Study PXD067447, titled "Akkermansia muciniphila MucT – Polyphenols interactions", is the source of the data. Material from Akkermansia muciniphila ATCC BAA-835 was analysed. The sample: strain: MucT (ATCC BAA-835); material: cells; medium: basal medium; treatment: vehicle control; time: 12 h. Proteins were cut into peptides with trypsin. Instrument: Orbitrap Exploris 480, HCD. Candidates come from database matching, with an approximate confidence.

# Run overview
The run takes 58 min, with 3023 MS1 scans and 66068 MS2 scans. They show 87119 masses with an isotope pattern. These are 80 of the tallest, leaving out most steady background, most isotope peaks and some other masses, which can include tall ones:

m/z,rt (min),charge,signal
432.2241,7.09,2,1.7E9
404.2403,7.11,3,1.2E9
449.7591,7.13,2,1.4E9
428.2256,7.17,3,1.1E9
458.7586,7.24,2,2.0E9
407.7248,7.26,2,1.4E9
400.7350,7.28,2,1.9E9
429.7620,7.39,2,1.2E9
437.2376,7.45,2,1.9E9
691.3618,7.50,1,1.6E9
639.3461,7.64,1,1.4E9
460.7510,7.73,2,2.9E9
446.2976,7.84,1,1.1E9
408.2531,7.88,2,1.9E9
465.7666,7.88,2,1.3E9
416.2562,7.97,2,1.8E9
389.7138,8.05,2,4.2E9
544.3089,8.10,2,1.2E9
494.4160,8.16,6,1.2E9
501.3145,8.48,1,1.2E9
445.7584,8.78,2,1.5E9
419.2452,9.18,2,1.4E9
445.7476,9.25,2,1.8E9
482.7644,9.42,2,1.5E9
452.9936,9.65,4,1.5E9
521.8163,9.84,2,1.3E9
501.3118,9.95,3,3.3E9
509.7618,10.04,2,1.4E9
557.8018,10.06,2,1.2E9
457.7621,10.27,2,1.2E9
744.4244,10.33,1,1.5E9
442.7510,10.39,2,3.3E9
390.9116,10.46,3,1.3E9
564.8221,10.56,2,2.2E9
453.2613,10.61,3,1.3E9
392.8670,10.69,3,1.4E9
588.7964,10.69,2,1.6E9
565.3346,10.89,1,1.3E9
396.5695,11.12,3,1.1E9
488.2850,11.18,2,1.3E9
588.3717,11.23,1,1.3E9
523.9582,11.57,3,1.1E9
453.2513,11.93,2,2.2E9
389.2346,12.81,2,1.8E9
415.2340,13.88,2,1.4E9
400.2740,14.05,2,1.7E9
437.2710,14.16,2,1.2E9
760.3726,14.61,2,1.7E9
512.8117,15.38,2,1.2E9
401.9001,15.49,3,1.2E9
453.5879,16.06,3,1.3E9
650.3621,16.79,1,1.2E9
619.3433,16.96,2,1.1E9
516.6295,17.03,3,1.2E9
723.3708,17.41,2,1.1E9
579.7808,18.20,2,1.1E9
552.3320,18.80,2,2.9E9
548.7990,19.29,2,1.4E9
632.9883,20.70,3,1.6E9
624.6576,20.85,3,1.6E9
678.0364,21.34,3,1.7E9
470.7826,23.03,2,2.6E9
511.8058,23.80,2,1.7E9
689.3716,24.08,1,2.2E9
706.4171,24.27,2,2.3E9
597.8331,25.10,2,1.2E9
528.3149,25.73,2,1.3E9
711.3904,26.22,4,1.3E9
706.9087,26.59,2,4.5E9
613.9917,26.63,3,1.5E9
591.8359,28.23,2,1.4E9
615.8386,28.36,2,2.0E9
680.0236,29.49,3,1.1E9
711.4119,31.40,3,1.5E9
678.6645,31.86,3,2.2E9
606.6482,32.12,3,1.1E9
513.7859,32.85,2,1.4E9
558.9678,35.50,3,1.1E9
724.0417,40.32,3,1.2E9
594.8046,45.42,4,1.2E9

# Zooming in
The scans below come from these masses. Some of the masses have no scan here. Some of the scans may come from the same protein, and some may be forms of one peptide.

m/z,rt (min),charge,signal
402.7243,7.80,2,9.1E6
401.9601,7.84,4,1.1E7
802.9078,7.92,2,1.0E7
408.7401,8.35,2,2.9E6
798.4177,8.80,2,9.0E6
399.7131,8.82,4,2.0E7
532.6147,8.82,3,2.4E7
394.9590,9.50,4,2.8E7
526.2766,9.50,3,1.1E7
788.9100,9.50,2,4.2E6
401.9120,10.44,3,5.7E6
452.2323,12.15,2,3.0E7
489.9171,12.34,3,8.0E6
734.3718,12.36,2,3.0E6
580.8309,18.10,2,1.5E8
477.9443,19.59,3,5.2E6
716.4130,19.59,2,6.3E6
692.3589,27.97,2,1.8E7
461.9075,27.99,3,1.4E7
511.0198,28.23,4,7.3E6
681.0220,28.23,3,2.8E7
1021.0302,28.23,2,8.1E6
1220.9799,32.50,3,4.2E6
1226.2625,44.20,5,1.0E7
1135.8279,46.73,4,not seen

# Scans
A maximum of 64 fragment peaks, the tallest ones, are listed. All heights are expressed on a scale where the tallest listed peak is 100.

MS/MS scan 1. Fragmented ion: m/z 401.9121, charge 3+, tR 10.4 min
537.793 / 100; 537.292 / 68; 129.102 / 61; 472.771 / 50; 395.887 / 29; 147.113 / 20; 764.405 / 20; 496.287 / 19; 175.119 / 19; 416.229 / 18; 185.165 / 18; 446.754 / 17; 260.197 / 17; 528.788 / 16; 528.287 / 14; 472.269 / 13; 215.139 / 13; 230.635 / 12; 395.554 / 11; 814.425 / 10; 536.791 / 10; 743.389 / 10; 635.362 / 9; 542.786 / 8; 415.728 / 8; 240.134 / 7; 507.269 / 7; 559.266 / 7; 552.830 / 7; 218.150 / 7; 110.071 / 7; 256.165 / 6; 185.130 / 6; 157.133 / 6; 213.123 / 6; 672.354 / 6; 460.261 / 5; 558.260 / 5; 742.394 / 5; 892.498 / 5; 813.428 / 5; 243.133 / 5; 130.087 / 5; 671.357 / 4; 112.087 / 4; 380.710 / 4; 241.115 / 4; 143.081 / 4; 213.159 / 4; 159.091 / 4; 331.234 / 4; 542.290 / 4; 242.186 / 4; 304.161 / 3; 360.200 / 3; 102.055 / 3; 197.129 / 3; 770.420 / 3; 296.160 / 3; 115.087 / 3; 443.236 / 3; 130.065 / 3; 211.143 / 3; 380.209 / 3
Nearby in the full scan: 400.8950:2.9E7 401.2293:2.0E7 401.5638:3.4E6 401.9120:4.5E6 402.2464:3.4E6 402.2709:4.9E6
Peptide matches:
  VIVKEKFNAR - 0.99
Protein: Hemolysin A (Amuc_1825, B2UN32)
Marked peaks:
y1: 175.119
y3: 360.200
y4: 507.269
y5: 635.362
y6: 764.405
y7: 892.498
y7^2+: 446.754
y8^2+: 496.287
y9^2+: 552.830
b2: 213.159
a2: 185.165
immonium E: 102.055
immonium R-NH3: 112.087

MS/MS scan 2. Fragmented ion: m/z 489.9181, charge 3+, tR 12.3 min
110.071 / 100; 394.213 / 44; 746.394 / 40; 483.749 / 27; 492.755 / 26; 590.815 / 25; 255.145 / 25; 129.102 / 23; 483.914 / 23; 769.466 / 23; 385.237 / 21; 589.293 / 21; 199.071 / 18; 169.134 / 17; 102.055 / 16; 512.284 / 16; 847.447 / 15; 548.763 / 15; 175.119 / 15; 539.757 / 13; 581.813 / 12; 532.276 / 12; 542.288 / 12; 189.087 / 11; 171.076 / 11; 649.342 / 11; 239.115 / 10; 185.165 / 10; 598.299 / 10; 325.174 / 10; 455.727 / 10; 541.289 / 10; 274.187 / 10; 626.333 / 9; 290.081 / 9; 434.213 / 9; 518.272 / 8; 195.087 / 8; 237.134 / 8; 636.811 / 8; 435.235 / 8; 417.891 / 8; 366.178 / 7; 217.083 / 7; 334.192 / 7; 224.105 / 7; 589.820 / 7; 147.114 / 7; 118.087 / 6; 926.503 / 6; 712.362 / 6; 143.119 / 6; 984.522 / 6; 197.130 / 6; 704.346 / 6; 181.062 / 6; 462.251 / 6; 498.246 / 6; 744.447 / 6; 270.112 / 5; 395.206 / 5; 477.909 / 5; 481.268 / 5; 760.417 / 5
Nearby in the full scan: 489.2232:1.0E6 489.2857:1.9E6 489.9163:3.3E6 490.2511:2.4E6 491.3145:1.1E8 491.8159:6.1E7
Peptide matches:
  ESAPVHTPHGTVHV - 0.99
Protein: Pyridinium-3,5-bisthiocarboxylic acid mononucleotide nickel insertion protein (larC, B2ULM9)
Marked peaks:
y1: 118.087
y2: 255.145
y5: 512.284
y6: 649.342
y6^2+: 325.174
y7: 746.394
y8: 847.447
y9^2+: 492.755
y10^2+: 542.288
y11^2+: 590.815
y11^3+: 394.213
y12^2+: 626.333
y12^3+: 417.891
b2: 217.083
y2-H2O: 237.134
y9-H2O^2+: 483.749
y11-H2O^2+: 581.813
b2-H2O: 199.071
b3-H2O: 270.112
b11-H2O^2+: 548.763
b12-H2O^2+: 598.299
a1: 102.055
a2: 189.087
precursor-H2O^3+: 483.914
internal PV-CO: 169.134
internal HG: 195.087
internal PV: 197.130
internal HT: 239.115
internal HGTV: 395.206
internal PVHT: 435.235
immonium H: 110.071

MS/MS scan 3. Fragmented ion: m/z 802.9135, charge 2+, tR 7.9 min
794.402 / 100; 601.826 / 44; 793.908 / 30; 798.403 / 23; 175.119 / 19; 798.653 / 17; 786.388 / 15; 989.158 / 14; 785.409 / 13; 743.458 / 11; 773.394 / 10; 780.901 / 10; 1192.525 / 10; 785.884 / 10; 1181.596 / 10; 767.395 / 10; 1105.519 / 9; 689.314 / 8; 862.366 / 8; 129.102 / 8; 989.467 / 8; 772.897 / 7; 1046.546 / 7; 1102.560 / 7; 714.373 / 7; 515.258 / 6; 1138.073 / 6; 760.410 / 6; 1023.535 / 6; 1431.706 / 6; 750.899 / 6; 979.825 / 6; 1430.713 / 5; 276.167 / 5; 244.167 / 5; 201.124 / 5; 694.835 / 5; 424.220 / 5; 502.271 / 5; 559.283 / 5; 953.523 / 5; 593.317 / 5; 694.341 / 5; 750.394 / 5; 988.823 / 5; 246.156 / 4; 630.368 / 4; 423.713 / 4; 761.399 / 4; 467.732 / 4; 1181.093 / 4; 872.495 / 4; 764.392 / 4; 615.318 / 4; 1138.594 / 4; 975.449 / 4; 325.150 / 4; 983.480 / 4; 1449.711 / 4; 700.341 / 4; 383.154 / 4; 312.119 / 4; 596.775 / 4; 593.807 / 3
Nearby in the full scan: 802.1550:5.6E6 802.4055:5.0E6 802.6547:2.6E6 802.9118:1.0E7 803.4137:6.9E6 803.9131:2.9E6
Peptide matches:
  VTSDRC(pam)ELKQQAR - 0.90
Protein: Polymer-forming cytoskeletal protein (Amuc_1317, B2URQ6)
Marked peaks:
y1: 175.119
y2: 246.156
y4: 502.271
y5: 630.368
y6: 743.458
y7: 872.495
y8: 1046.546
y9^2+: 601.826
b2: 201.124
b5: 559.283
b7: 862.366
b8: 975.449
b12: 1430.713
y8-NH3^2+: 515.258
y9-NH3^2+: 593.317
y11-NH3^2+: 694.341
precursor-H2O^2+: 793.908
precursor-NH3^2+: 794.402
b12 iso1: 1431.706

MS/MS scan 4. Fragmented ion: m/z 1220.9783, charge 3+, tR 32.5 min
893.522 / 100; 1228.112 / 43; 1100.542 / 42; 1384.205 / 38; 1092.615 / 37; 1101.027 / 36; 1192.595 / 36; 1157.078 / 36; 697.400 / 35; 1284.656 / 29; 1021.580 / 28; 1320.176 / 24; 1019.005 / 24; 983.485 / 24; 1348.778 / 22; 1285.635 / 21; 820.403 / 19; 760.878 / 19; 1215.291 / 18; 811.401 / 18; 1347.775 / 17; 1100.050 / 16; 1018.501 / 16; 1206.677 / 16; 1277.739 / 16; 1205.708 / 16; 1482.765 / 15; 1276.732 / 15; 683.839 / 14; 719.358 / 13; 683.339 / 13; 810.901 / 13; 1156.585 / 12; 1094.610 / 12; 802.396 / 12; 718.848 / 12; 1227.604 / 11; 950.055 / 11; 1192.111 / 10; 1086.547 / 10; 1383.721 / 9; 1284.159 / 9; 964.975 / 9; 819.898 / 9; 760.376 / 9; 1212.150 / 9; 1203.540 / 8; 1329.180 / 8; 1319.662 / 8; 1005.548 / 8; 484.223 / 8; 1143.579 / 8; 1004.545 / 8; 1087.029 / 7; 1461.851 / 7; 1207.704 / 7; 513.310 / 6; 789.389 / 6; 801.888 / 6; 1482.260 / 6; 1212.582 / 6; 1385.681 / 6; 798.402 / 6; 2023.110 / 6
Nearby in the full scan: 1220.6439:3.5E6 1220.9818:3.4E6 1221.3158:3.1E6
Peptide matches:
  HFRATLN(deam)GTTHEATTPTGAAYIAALAQPVPSPLAGR selected as M+1 - 0.85
  something else - 0.15
Protein: Pyridinium-3,5-bisthiocarboxylic acid mononucleotide nickel insertion protein (larC, B2ULM9)
Marked peaks:
y5: 513.310
y7: 697.400
y9: 893.522
y10: 1021.580
y11: 1092.615
y12: 1205.708
y13: 1276.732
y14: 1347.775
y25^2+: 1212.150
b10: 1100.542
b12^2+: 683.839
b13^2+: 719.358
b15^2+: 820.403
b19^2+: 983.485
b20^2+: 1019.005
b22^2+: 1157.078
b23^2+: 1192.595
b24^2+: 1228.112
b25^2+: 1284.656
b26^2+: 1320.176
b27^2+: 1384.205
b29^2+: 1482.260
y10-NH3: 1004.545
b14-H2O^2+: 760.878
b15-H2O^2+: 811.401
y10-NH3 iso1: 1005.548
y13 iso1: 1277.739
y14 iso1: 1348.778
b29^2+ iso1: 1482.765

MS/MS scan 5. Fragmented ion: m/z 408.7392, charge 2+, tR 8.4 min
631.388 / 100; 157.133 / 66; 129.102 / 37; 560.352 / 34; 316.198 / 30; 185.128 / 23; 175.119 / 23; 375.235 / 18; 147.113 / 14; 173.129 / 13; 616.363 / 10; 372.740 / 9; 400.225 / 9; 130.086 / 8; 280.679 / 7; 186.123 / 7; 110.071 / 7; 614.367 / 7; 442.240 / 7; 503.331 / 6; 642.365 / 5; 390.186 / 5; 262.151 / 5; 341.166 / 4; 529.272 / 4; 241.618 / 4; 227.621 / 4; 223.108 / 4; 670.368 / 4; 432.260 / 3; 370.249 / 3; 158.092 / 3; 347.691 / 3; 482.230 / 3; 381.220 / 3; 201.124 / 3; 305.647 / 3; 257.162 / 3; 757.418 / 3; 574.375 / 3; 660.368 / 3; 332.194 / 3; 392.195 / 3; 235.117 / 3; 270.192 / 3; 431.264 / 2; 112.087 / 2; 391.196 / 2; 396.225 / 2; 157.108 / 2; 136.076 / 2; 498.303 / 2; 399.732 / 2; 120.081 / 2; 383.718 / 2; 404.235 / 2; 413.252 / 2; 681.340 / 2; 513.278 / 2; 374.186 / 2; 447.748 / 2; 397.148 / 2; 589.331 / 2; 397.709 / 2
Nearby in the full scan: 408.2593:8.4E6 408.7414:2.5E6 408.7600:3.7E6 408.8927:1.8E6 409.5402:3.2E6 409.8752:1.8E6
Peptide matches:
  RAVDSIR - 0.90
Protein: Hemolysin A (Amuc_1825, B2UN32)
Marked peaks:
y1: 175.119
y3: 375.235
y5: 589.331
y6: 660.368
b4: 442.240
b5: 529.272
y1-H2O: 157.108
y1-NH3: 158.092
y2-H2O: 270.192
precursor-H2O^2+: 399.732
precursor-NH3^2+: 400.225
immonium R-NH3: 112.087

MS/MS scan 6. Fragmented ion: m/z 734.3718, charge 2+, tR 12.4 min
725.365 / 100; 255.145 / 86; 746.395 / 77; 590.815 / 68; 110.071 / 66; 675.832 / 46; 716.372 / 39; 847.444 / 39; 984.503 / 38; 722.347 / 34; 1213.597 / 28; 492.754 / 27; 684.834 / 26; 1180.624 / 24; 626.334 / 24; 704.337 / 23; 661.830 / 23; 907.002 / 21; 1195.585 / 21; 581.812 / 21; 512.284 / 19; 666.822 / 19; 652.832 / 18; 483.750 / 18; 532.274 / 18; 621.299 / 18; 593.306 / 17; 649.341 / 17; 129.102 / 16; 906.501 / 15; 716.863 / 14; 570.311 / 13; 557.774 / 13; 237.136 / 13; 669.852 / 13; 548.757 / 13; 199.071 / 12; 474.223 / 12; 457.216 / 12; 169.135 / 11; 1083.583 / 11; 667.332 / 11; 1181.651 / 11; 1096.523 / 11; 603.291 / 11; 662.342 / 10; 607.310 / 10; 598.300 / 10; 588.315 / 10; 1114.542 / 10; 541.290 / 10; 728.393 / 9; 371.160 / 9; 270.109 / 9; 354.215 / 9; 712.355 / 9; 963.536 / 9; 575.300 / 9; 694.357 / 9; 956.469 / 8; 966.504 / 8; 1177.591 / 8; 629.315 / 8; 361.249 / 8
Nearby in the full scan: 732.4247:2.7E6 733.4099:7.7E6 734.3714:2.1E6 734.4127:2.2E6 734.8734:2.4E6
Same neutral mass as scan 2, in a different charge state and at about the same time. The peaks in common include scan 2's y2, y5, y6, y7, y8, y9^2+, y11^2+ and y12^2+.
Peptide matches:
  ESAPVHTPHGTVHV - 0.99
Protein: Pyridinium-3,5-bisthiocarboxylic acid mononucleotide nickel insertion protein (larC, B2ULM9)
Marked peaks:
y2: 255.145
y3: 354.215
y5: 512.284
y6: 649.341
y7: 746.395
y8: 847.444
y9: 984.503
y9^2+: 492.754
y11: 1180.624
y11^2+: 590.815
y12^2+: 626.334
y13^2+: 669.852
b6: 621.299
b7: 722.347
b9: 956.469
b11^2+: 557.774
b12: 1213.597
b13^2+: 675.832
y2-H2O: 237.136
y9-H2O^2+: 483.750
y11-H2O^2+: 581.812
b2-H2O: 199.071
b3-H2O: 270.109
b6-H2O: 603.291
b7-H2O: 704.337
b11-H2O: 1096.523
b11-H2O^2+: 548.757
b12-H2O: 1195.585
b12-H2O^2+: 598.300
b13-H2O^2+: 666.822
a6: 593.306
a7: 694.357
precursor-H2O^2+: 725.365
internal PHGTVH: 629.315
immonium H: 110.071

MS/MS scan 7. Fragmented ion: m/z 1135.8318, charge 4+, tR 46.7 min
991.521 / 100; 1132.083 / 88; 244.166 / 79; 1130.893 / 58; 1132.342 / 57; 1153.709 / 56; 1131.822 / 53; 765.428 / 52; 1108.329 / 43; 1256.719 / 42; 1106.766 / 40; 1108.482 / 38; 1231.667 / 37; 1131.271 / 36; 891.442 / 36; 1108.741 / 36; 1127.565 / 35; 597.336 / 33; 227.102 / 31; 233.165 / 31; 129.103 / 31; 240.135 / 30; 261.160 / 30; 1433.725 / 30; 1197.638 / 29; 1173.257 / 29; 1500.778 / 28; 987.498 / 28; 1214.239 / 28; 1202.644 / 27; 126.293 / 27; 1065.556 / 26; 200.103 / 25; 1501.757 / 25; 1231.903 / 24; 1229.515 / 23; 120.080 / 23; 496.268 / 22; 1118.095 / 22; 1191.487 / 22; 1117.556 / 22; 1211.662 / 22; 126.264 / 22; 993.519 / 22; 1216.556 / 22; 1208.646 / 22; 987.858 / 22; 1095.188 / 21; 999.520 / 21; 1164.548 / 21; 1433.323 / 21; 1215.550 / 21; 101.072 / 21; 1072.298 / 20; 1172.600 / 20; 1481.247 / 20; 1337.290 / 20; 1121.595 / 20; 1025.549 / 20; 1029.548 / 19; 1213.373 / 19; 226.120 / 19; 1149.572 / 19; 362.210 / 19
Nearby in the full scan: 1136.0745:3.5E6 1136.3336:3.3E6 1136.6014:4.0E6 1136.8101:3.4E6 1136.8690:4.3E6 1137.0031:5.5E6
Peptide matches: unidentified

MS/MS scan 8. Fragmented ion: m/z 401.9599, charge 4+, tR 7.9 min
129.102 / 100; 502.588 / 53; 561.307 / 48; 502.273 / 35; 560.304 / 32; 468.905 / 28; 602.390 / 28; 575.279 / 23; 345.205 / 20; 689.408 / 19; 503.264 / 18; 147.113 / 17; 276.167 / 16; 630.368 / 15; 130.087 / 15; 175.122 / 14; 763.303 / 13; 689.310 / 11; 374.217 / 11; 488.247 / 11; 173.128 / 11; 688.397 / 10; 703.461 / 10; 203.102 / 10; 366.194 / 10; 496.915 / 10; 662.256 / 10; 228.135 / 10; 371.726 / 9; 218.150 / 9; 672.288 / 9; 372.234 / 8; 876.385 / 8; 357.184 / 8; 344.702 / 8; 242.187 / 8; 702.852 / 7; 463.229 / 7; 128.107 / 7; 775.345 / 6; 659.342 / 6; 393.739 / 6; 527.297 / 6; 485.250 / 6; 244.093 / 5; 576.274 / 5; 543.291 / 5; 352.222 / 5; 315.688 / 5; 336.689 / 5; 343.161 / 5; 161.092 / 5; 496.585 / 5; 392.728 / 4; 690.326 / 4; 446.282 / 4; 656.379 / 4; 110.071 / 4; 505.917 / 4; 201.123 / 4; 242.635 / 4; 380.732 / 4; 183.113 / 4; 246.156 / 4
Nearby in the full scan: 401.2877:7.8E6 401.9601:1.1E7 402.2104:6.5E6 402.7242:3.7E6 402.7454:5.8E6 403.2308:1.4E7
The same neutral mass as scan 3, at another charge and at about the same time. The peaks in common include that scan's b2, y2, y4 and y5.
Peptide matches:
  VTSDRC(pam)ELKQQAR - 0.70
  something else - 0.30
Protein: Polymer-forming cytoskeletal protein (Amuc_1317, B2URQ6), if the peptide is right
Marked peaks:
y2: 246.156
y3: 374.217
y4: 502.273
y5: 630.368
y5^2+: 315.688
y6^2+: 372.234
y10^2+: 659.342
y11^2+: 702.852
y11^3+: 468.905
y12^3+: 502.588
b2: 201.123
y3-NH3: 357.184
y4-NH3: 485.250
b2-H2O: 183.113
a2: 173.128

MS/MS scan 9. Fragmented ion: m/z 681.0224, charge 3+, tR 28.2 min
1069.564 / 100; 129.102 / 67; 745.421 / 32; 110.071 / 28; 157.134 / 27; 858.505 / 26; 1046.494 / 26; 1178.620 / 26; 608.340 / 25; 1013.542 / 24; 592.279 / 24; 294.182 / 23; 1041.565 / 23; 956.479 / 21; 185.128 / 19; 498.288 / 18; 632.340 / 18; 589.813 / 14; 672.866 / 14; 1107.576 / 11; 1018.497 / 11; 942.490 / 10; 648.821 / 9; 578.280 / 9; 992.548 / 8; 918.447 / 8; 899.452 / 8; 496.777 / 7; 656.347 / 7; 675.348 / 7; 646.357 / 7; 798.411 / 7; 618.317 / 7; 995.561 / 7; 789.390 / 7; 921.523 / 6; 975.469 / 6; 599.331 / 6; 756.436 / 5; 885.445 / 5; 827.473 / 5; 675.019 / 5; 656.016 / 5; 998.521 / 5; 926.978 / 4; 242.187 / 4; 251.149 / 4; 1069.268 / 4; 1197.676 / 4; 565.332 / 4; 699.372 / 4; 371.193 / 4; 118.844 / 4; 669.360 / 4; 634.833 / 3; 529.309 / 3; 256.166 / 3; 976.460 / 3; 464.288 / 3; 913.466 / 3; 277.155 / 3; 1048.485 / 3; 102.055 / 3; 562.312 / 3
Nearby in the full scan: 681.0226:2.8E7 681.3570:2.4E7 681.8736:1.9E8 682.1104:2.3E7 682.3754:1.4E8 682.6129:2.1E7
Peptide matches:
  TRSLAMEEGAHLLGRTEIG - 0.99
Protein: Polymer-forming cytoskeletal protein (Amuc_1317, B2URQ6)
Marked peaks:
y6: 632.340
y7: 745.421
y8: 858.505
y9: 995.561
y9^2+: 498.288
y11^2+: 562.312
b5: 529.309
b7: 789.390
b8: 918.447
b9: 975.469
b10: 1046.494
b11^2+: 592.279
b12^2+: 648.821
b17^2+: 926.978
y12-NH3^2+: 618.317
a10: 1018.497
precursor-H2O^3+: 675.019
precursor-NH3^3+: 675.348
immonium E: 102.055
immonium H: 110.071
Likely also present: ALADAARETGLKF [z=2] - b2 185.128, b3 256.166, y2 294.182, b4 371.193, y4 464.288, y5 565.332, b8 798.411, b10 956.479, y9 992.548, b11 1069.564, y10 1107.576, y11 1178.620

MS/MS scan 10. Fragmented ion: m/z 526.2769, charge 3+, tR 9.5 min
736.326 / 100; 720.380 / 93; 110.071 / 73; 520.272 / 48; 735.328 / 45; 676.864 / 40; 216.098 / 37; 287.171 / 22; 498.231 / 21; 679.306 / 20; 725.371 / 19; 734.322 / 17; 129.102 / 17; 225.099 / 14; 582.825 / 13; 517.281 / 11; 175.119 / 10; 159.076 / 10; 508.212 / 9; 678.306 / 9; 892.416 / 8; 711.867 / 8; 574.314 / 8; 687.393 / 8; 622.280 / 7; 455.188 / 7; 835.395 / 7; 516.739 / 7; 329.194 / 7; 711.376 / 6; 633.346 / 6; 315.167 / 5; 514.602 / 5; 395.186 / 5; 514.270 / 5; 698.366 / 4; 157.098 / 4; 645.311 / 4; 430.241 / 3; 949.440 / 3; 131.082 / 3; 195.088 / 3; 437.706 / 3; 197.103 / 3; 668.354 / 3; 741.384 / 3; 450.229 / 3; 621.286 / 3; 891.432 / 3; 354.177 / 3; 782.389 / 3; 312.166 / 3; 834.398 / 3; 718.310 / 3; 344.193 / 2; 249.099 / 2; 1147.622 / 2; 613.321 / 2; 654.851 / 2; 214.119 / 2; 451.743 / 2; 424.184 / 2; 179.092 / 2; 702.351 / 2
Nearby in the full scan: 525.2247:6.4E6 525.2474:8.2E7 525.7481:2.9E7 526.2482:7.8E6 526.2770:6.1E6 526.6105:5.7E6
Peptide matches:
  HSSTPGIRQHGMLR - 0.99
Protein: Pyridinium-3,5-bisthiocarboxylic acid mononucleotide nickel insertion protein (larC, B2ULM9)
Marked peaks:
y1: 175.119
y5: 613.321
y6: 741.384
y10^2+: 582.825
y11^2+: 633.346
y12^2+: 676.864
y13^2+: 720.380
b2: 225.099
b12^2+: 645.311
y10-NH3: 1147.622
y10-NH3^2+: 574.314
y12-NH3^2+: 668.354
y13-H2O^2+: 711.376
y13-NH3^2+: 711.867
a2: 197.103
precursor-H2O^3+: 520.272
internal HG: 195.088
immonium H: 110.071

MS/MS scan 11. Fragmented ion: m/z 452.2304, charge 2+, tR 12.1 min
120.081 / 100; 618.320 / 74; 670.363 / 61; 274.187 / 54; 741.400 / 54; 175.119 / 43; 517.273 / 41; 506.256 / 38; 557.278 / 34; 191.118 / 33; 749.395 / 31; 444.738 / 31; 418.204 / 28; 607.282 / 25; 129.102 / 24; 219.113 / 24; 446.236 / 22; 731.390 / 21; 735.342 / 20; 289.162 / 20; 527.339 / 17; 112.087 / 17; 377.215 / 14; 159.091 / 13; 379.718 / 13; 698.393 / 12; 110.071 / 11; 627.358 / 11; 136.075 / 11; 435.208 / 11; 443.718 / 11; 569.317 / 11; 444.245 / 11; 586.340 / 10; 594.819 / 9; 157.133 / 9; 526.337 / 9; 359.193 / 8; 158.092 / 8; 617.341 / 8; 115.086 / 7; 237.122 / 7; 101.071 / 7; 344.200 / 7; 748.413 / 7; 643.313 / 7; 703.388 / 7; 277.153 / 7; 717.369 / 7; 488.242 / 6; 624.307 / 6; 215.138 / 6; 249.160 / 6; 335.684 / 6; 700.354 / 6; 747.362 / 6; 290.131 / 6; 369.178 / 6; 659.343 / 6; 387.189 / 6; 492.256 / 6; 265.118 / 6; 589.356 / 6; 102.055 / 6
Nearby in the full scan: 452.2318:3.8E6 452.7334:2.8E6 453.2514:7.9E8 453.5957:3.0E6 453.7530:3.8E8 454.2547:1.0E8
Peptide matches:
  GDITAGDVR - 0.99
Protein: Polymer-forming cytoskeletal protein (Amuc_1317, B2URQ6)
Marked peaks:
y1: 175.119
y2: 274.187
y4: 446.236
y5: 517.273
y6: 618.320
b4: 387.189
y1-NH3: 158.092
b4-H2O: 369.178
a4: 359.193
precursor-NH3^2+: 443.718
immonium R-NH3: 112.087
Likely also present: ARTYDQIETTR [z=3] - y3 377.215, b4 492.256, y4 506.256, b5 607.282, b6 735.342

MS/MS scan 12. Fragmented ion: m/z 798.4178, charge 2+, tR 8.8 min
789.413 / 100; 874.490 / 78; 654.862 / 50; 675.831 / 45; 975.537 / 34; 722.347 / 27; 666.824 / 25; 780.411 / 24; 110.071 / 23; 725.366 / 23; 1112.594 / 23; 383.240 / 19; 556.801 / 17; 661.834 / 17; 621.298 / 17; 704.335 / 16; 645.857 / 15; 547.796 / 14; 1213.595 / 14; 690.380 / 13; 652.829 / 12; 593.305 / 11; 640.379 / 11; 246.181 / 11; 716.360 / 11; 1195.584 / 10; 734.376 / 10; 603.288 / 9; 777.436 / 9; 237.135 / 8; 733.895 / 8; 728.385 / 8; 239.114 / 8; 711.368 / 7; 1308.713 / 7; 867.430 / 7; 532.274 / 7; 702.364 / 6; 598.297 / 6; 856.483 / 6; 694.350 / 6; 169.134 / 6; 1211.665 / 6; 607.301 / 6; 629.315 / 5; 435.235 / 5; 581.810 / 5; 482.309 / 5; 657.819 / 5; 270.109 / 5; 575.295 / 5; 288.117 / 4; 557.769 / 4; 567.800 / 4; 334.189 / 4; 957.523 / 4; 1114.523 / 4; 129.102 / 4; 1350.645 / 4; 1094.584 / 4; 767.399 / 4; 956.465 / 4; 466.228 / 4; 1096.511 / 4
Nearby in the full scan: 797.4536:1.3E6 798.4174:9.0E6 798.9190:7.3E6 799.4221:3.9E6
Relative to scan 2, this peptide measures about 128.09 Da heavier. Moved by the same mass: scan 2's y1 to 246.181 (y2 here), y2 to 383.240 (y3 here), y5 to 640.379 (y6 here), y6 to 777.436 (y7 here), y7 to 874.490 (y8 here).
Peptide matches:
  ESAPVHTPHGTVHVK - 0.99
Protein: Pyridinium-3,5-bisthiocarboxylic acid mononucleotide nickel insertion protein (larC, B2ULM9)
Marked peaks:
y2: 246.181
y3: 383.240
y4: 482.309
y6: 640.379
y7: 777.436
y8: 874.490
y9: 975.537
y10: 1112.594
y10^2+: 556.801
y11: 1211.665
y12: 1308.713
y12^2+: 654.862
y13^2+: 690.380
y14^2+: 733.895
b3: 288.117
b6: 621.298
b7: 722.347
b9: 956.465
b11: 1114.523
b11^2+: 557.769
b12: 1213.595
b12^2+: 607.301
b13: 1350.645
b13^2+: 675.831
b14^2+: 725.366
y1-H2O: 129.102
y8-H2O: 856.483
y9-H2O: 957.523
y10-H2O: 1094.584
y10-H2O^2+: 547.796
y12-H2O^2+: 645.857
b3-H2O: 270.109
b5-H2O: 466.228
b6-H2O: 603.288
b7-H2O: 704.335
b11-H2O: 1096.511
b12-H2O: 1195.584
b12-H2O^2+: 598.297
b13-H2O^2+: 666.824
b14-H2O^2+: 716.360
a6: 593.305
a7: 694.350
precursor-H2O^2+: 789.413
internal VH: 237.135
internal HT: 239.114
internal PVH: 334.189
internal PVHT: 435.235
internal PHGTVH: 629.315
immonium H: 110.071

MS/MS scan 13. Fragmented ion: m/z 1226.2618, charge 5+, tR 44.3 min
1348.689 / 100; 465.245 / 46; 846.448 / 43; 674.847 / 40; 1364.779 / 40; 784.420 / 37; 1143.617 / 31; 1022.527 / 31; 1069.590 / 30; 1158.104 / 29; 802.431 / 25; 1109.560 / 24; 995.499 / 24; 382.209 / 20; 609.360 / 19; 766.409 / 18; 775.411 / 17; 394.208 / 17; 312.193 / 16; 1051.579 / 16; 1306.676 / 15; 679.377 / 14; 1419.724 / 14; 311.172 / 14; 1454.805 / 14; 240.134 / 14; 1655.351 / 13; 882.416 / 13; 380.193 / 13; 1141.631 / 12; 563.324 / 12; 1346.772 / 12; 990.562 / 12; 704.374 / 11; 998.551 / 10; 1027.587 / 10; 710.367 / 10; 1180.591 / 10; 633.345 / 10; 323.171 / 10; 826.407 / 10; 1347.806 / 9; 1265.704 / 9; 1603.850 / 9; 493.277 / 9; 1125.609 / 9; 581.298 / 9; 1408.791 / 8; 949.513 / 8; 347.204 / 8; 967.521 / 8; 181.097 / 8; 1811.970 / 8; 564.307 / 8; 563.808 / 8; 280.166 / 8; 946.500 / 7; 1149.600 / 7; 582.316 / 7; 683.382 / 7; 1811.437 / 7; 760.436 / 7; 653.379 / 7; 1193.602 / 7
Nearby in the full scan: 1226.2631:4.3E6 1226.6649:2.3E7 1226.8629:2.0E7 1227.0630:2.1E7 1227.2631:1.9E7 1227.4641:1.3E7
Peptide matches: unassigned

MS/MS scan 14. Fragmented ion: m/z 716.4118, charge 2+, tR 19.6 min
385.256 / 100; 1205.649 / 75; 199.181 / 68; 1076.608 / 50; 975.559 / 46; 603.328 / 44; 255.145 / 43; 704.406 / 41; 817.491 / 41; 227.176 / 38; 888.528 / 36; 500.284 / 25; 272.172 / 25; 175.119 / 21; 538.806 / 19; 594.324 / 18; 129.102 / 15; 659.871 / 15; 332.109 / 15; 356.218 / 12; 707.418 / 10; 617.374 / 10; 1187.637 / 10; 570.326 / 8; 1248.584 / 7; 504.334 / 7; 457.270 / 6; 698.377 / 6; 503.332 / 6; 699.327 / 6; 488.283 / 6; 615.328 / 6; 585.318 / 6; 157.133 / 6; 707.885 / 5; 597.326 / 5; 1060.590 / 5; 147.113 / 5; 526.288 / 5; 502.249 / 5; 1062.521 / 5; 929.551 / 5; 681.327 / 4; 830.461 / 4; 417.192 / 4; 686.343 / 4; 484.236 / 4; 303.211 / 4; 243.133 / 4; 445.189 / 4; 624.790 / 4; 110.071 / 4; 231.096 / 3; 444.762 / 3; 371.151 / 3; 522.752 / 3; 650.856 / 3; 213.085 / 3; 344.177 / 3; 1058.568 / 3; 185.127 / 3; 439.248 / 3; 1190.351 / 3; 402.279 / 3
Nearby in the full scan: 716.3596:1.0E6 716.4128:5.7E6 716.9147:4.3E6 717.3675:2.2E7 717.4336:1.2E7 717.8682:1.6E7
Peptide matches:
  LIETSALSNTVKR - 0.99
Protein: Pyridinium-3,5-bisthiocarboxylic acid mononucleotide nickel insertion protein (larC, B2ULM9)
Marked peaks:
y1: 175.119
y2: 303.211
y3: 402.279
y4: 503.332
y5: 617.374
y6: 704.406
y7: 817.491
y8: 888.528
y9: 975.559
y9^2+: 488.283
y10: 1076.608
y10^2+: 538.806
y11: 1205.649
y11^2+: 603.328
y12^2+: 659.871
b2: 227.176
b3: 356.218
b4: 457.270
y3-NH3: 385.256
y11-H2O: 1187.637
y11-H2O^2+: 594.324
b5-H2O: 526.288
b6-H2O: 597.326
a2: 199.181
internal AL-CO: 157.133
internal AL: 185.127
internal ET-H2O: 213.085
internal ET: 231.096
internal IE: 243.133

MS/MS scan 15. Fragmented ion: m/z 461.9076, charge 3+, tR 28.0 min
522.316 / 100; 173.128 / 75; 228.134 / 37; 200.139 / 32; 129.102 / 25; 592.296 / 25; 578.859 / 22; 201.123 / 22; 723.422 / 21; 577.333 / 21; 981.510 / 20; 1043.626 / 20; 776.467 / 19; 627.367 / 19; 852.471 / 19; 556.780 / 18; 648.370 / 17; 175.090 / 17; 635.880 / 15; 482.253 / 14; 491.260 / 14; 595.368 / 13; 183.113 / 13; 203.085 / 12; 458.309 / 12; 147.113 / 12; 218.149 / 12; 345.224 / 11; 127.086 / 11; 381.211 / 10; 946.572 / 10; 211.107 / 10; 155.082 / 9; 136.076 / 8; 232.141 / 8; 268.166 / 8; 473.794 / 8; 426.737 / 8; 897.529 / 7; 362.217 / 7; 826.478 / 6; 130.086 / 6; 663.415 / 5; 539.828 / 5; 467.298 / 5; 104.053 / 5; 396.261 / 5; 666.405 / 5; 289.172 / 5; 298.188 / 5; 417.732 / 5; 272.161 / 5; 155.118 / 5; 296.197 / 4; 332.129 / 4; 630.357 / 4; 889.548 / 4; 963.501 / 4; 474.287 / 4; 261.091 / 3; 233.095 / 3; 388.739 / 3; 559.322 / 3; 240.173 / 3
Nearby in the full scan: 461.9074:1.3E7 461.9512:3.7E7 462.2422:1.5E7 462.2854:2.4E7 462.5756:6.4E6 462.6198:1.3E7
Peptide matches:
  SLAMEEGAHLLGR - 0.99
Protein: Polymer-forming cytoskeletal protein (Amuc_1317, B2URQ6)
Marked peaks:
y2: 232.141
y3: 345.224
y4: 458.309
y5: 595.368
y5^2+: 298.188
y6: 666.405
y7: 723.422
y7^2+: 362.217
y8: 852.471
y8^2+: 426.737
y9: 981.510
y9^2+: 491.260
y10^2+: 556.780
y11^2+: 592.296
b2: 201.123
b3: 272.161
y8-H2O^2+: 417.732
y9-H2O: 963.501
y9-H2O^2+: 482.253
b2-H2O: 183.113
a2: 173.128
internal AME: 332.129
immonium M: 104.053

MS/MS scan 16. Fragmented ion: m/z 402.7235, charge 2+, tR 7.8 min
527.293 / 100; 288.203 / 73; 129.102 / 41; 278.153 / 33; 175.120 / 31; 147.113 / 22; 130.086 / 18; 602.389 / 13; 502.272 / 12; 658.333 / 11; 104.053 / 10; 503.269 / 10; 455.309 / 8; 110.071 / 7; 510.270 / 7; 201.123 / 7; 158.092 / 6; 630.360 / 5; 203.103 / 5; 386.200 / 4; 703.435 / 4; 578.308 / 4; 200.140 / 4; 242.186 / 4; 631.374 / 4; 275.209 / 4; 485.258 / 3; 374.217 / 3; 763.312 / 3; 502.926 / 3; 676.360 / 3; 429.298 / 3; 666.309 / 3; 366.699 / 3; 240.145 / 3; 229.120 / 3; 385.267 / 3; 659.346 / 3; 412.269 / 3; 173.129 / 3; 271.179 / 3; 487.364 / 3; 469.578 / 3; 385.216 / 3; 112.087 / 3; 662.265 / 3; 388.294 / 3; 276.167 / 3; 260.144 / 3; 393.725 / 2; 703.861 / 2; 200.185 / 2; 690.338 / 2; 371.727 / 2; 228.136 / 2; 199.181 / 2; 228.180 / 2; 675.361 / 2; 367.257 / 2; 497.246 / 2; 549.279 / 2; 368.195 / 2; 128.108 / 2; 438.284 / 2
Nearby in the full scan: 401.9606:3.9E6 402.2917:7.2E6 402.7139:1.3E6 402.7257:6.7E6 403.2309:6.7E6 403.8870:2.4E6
Peptide matches:
  RVVGDMK - 0.95
Protein: Polymer-forming cytoskeletal protein (Amuc_1317, B2URQ6)
Marked peaks:
y1: 147.113
y2: 278.153
b4: 412.269
b5: 527.293
b6: 658.333
y1-H2O: 129.102
y1-NH3: 130.086
y2-H2O: 260.144
b5-NH3: 510.270
a2: 228.180
immonium M: 104.053
immonium R-NH3: 112.087

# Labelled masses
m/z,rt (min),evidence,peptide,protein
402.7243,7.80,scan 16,RVVGDMK,Polymer-forming cytoskeletal protein (B2URQ6)
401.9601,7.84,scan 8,VTSDRC(pam)ELKQQAR (uncertain),"Polymer-forming cytoskeletal protein (B2URQ6), if the peptide is right"
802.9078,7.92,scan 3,VTSDRC(pam)ELKQQAR,Polymer-forming cytoskeletal protein (B2URQ6)
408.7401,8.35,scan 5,RAVDSIR,Hemolysin A (B2UN32)
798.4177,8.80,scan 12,ESAPVHTPHGTVHVK,larC
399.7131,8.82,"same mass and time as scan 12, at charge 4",ESAPVHTPHGTVHVK,larC
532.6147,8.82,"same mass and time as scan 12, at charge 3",ESAPVHTPHGTVHVK,larC
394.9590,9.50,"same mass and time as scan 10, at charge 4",HSSTPGIRQHGMLR,larC
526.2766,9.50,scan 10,HSSTPGIRQHGMLR,larC
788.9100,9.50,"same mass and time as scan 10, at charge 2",HSSTPGIRQHGMLR,larC
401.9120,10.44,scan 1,VIVKEKFNAR,Hemolysin A (B2UN32)
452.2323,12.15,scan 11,GDITAGDVR,Polymer-forming cytoskeletal protein (B2URQ6)
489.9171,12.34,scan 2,ESAPVHTPHGTVHV,larC
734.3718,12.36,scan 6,ESAPVHTPHGTVHV,larC
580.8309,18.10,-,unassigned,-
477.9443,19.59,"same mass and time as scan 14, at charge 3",LIETSALSNTVKR,larC
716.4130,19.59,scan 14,LIETSALSNTVKR,larC
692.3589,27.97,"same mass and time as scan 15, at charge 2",SLAMEEGAHLLGR,Polymer-forming cytoskeletal protein (B2URQ6)
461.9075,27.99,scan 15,SLAMEEGAHLLGR,Polymer-forming cytoskeletal protein (B2URQ6)
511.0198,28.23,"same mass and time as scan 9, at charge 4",TRSLAMEEGAHLLGRTEIG,Polymer-forming cytoskeletal protein (B2URQ6)
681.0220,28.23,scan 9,TRSLAMEEGAHLLGRTEIG,Polymer-forming cytoskeletal protein (B2URQ6)
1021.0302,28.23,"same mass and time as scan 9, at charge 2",TRSLAMEEGAHLLGRTEIG,Polymer-forming cytoskeletal protein (B2URQ6)
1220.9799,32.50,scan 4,HFRATLN(deam)GTTHEATTPTGAAYIAALAQPVPSPLAGR selected as M+1,larC
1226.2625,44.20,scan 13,unassigned,-
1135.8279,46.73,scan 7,unassigned,-

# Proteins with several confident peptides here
- Scans 1 and 5: 2 peptides of Hemolysin A (Amuc_1825, B2UN32). These scans cover residues 125-134 and 203-209 of its 242 residues.
- Scans 2, 4, 6, 10, 12 and 14: 5 peptides of Pyridinium-3,5-bisthiocarboxylic acid mononucleotide nickel insertion protein (larC, B2ULM9). These scans cover residues 88-100, 185-220, 322-335 and 341-355 of its 406 residues.
- Scans 3, 9, 11, 15 and 16: 5 peptides of Polymer-forming cytoskeletal protein (Amuc_1317, B2URQ6). These scans cover residues 52-60 and 69-106 of its 106 residues. Scan 8 may belong here too.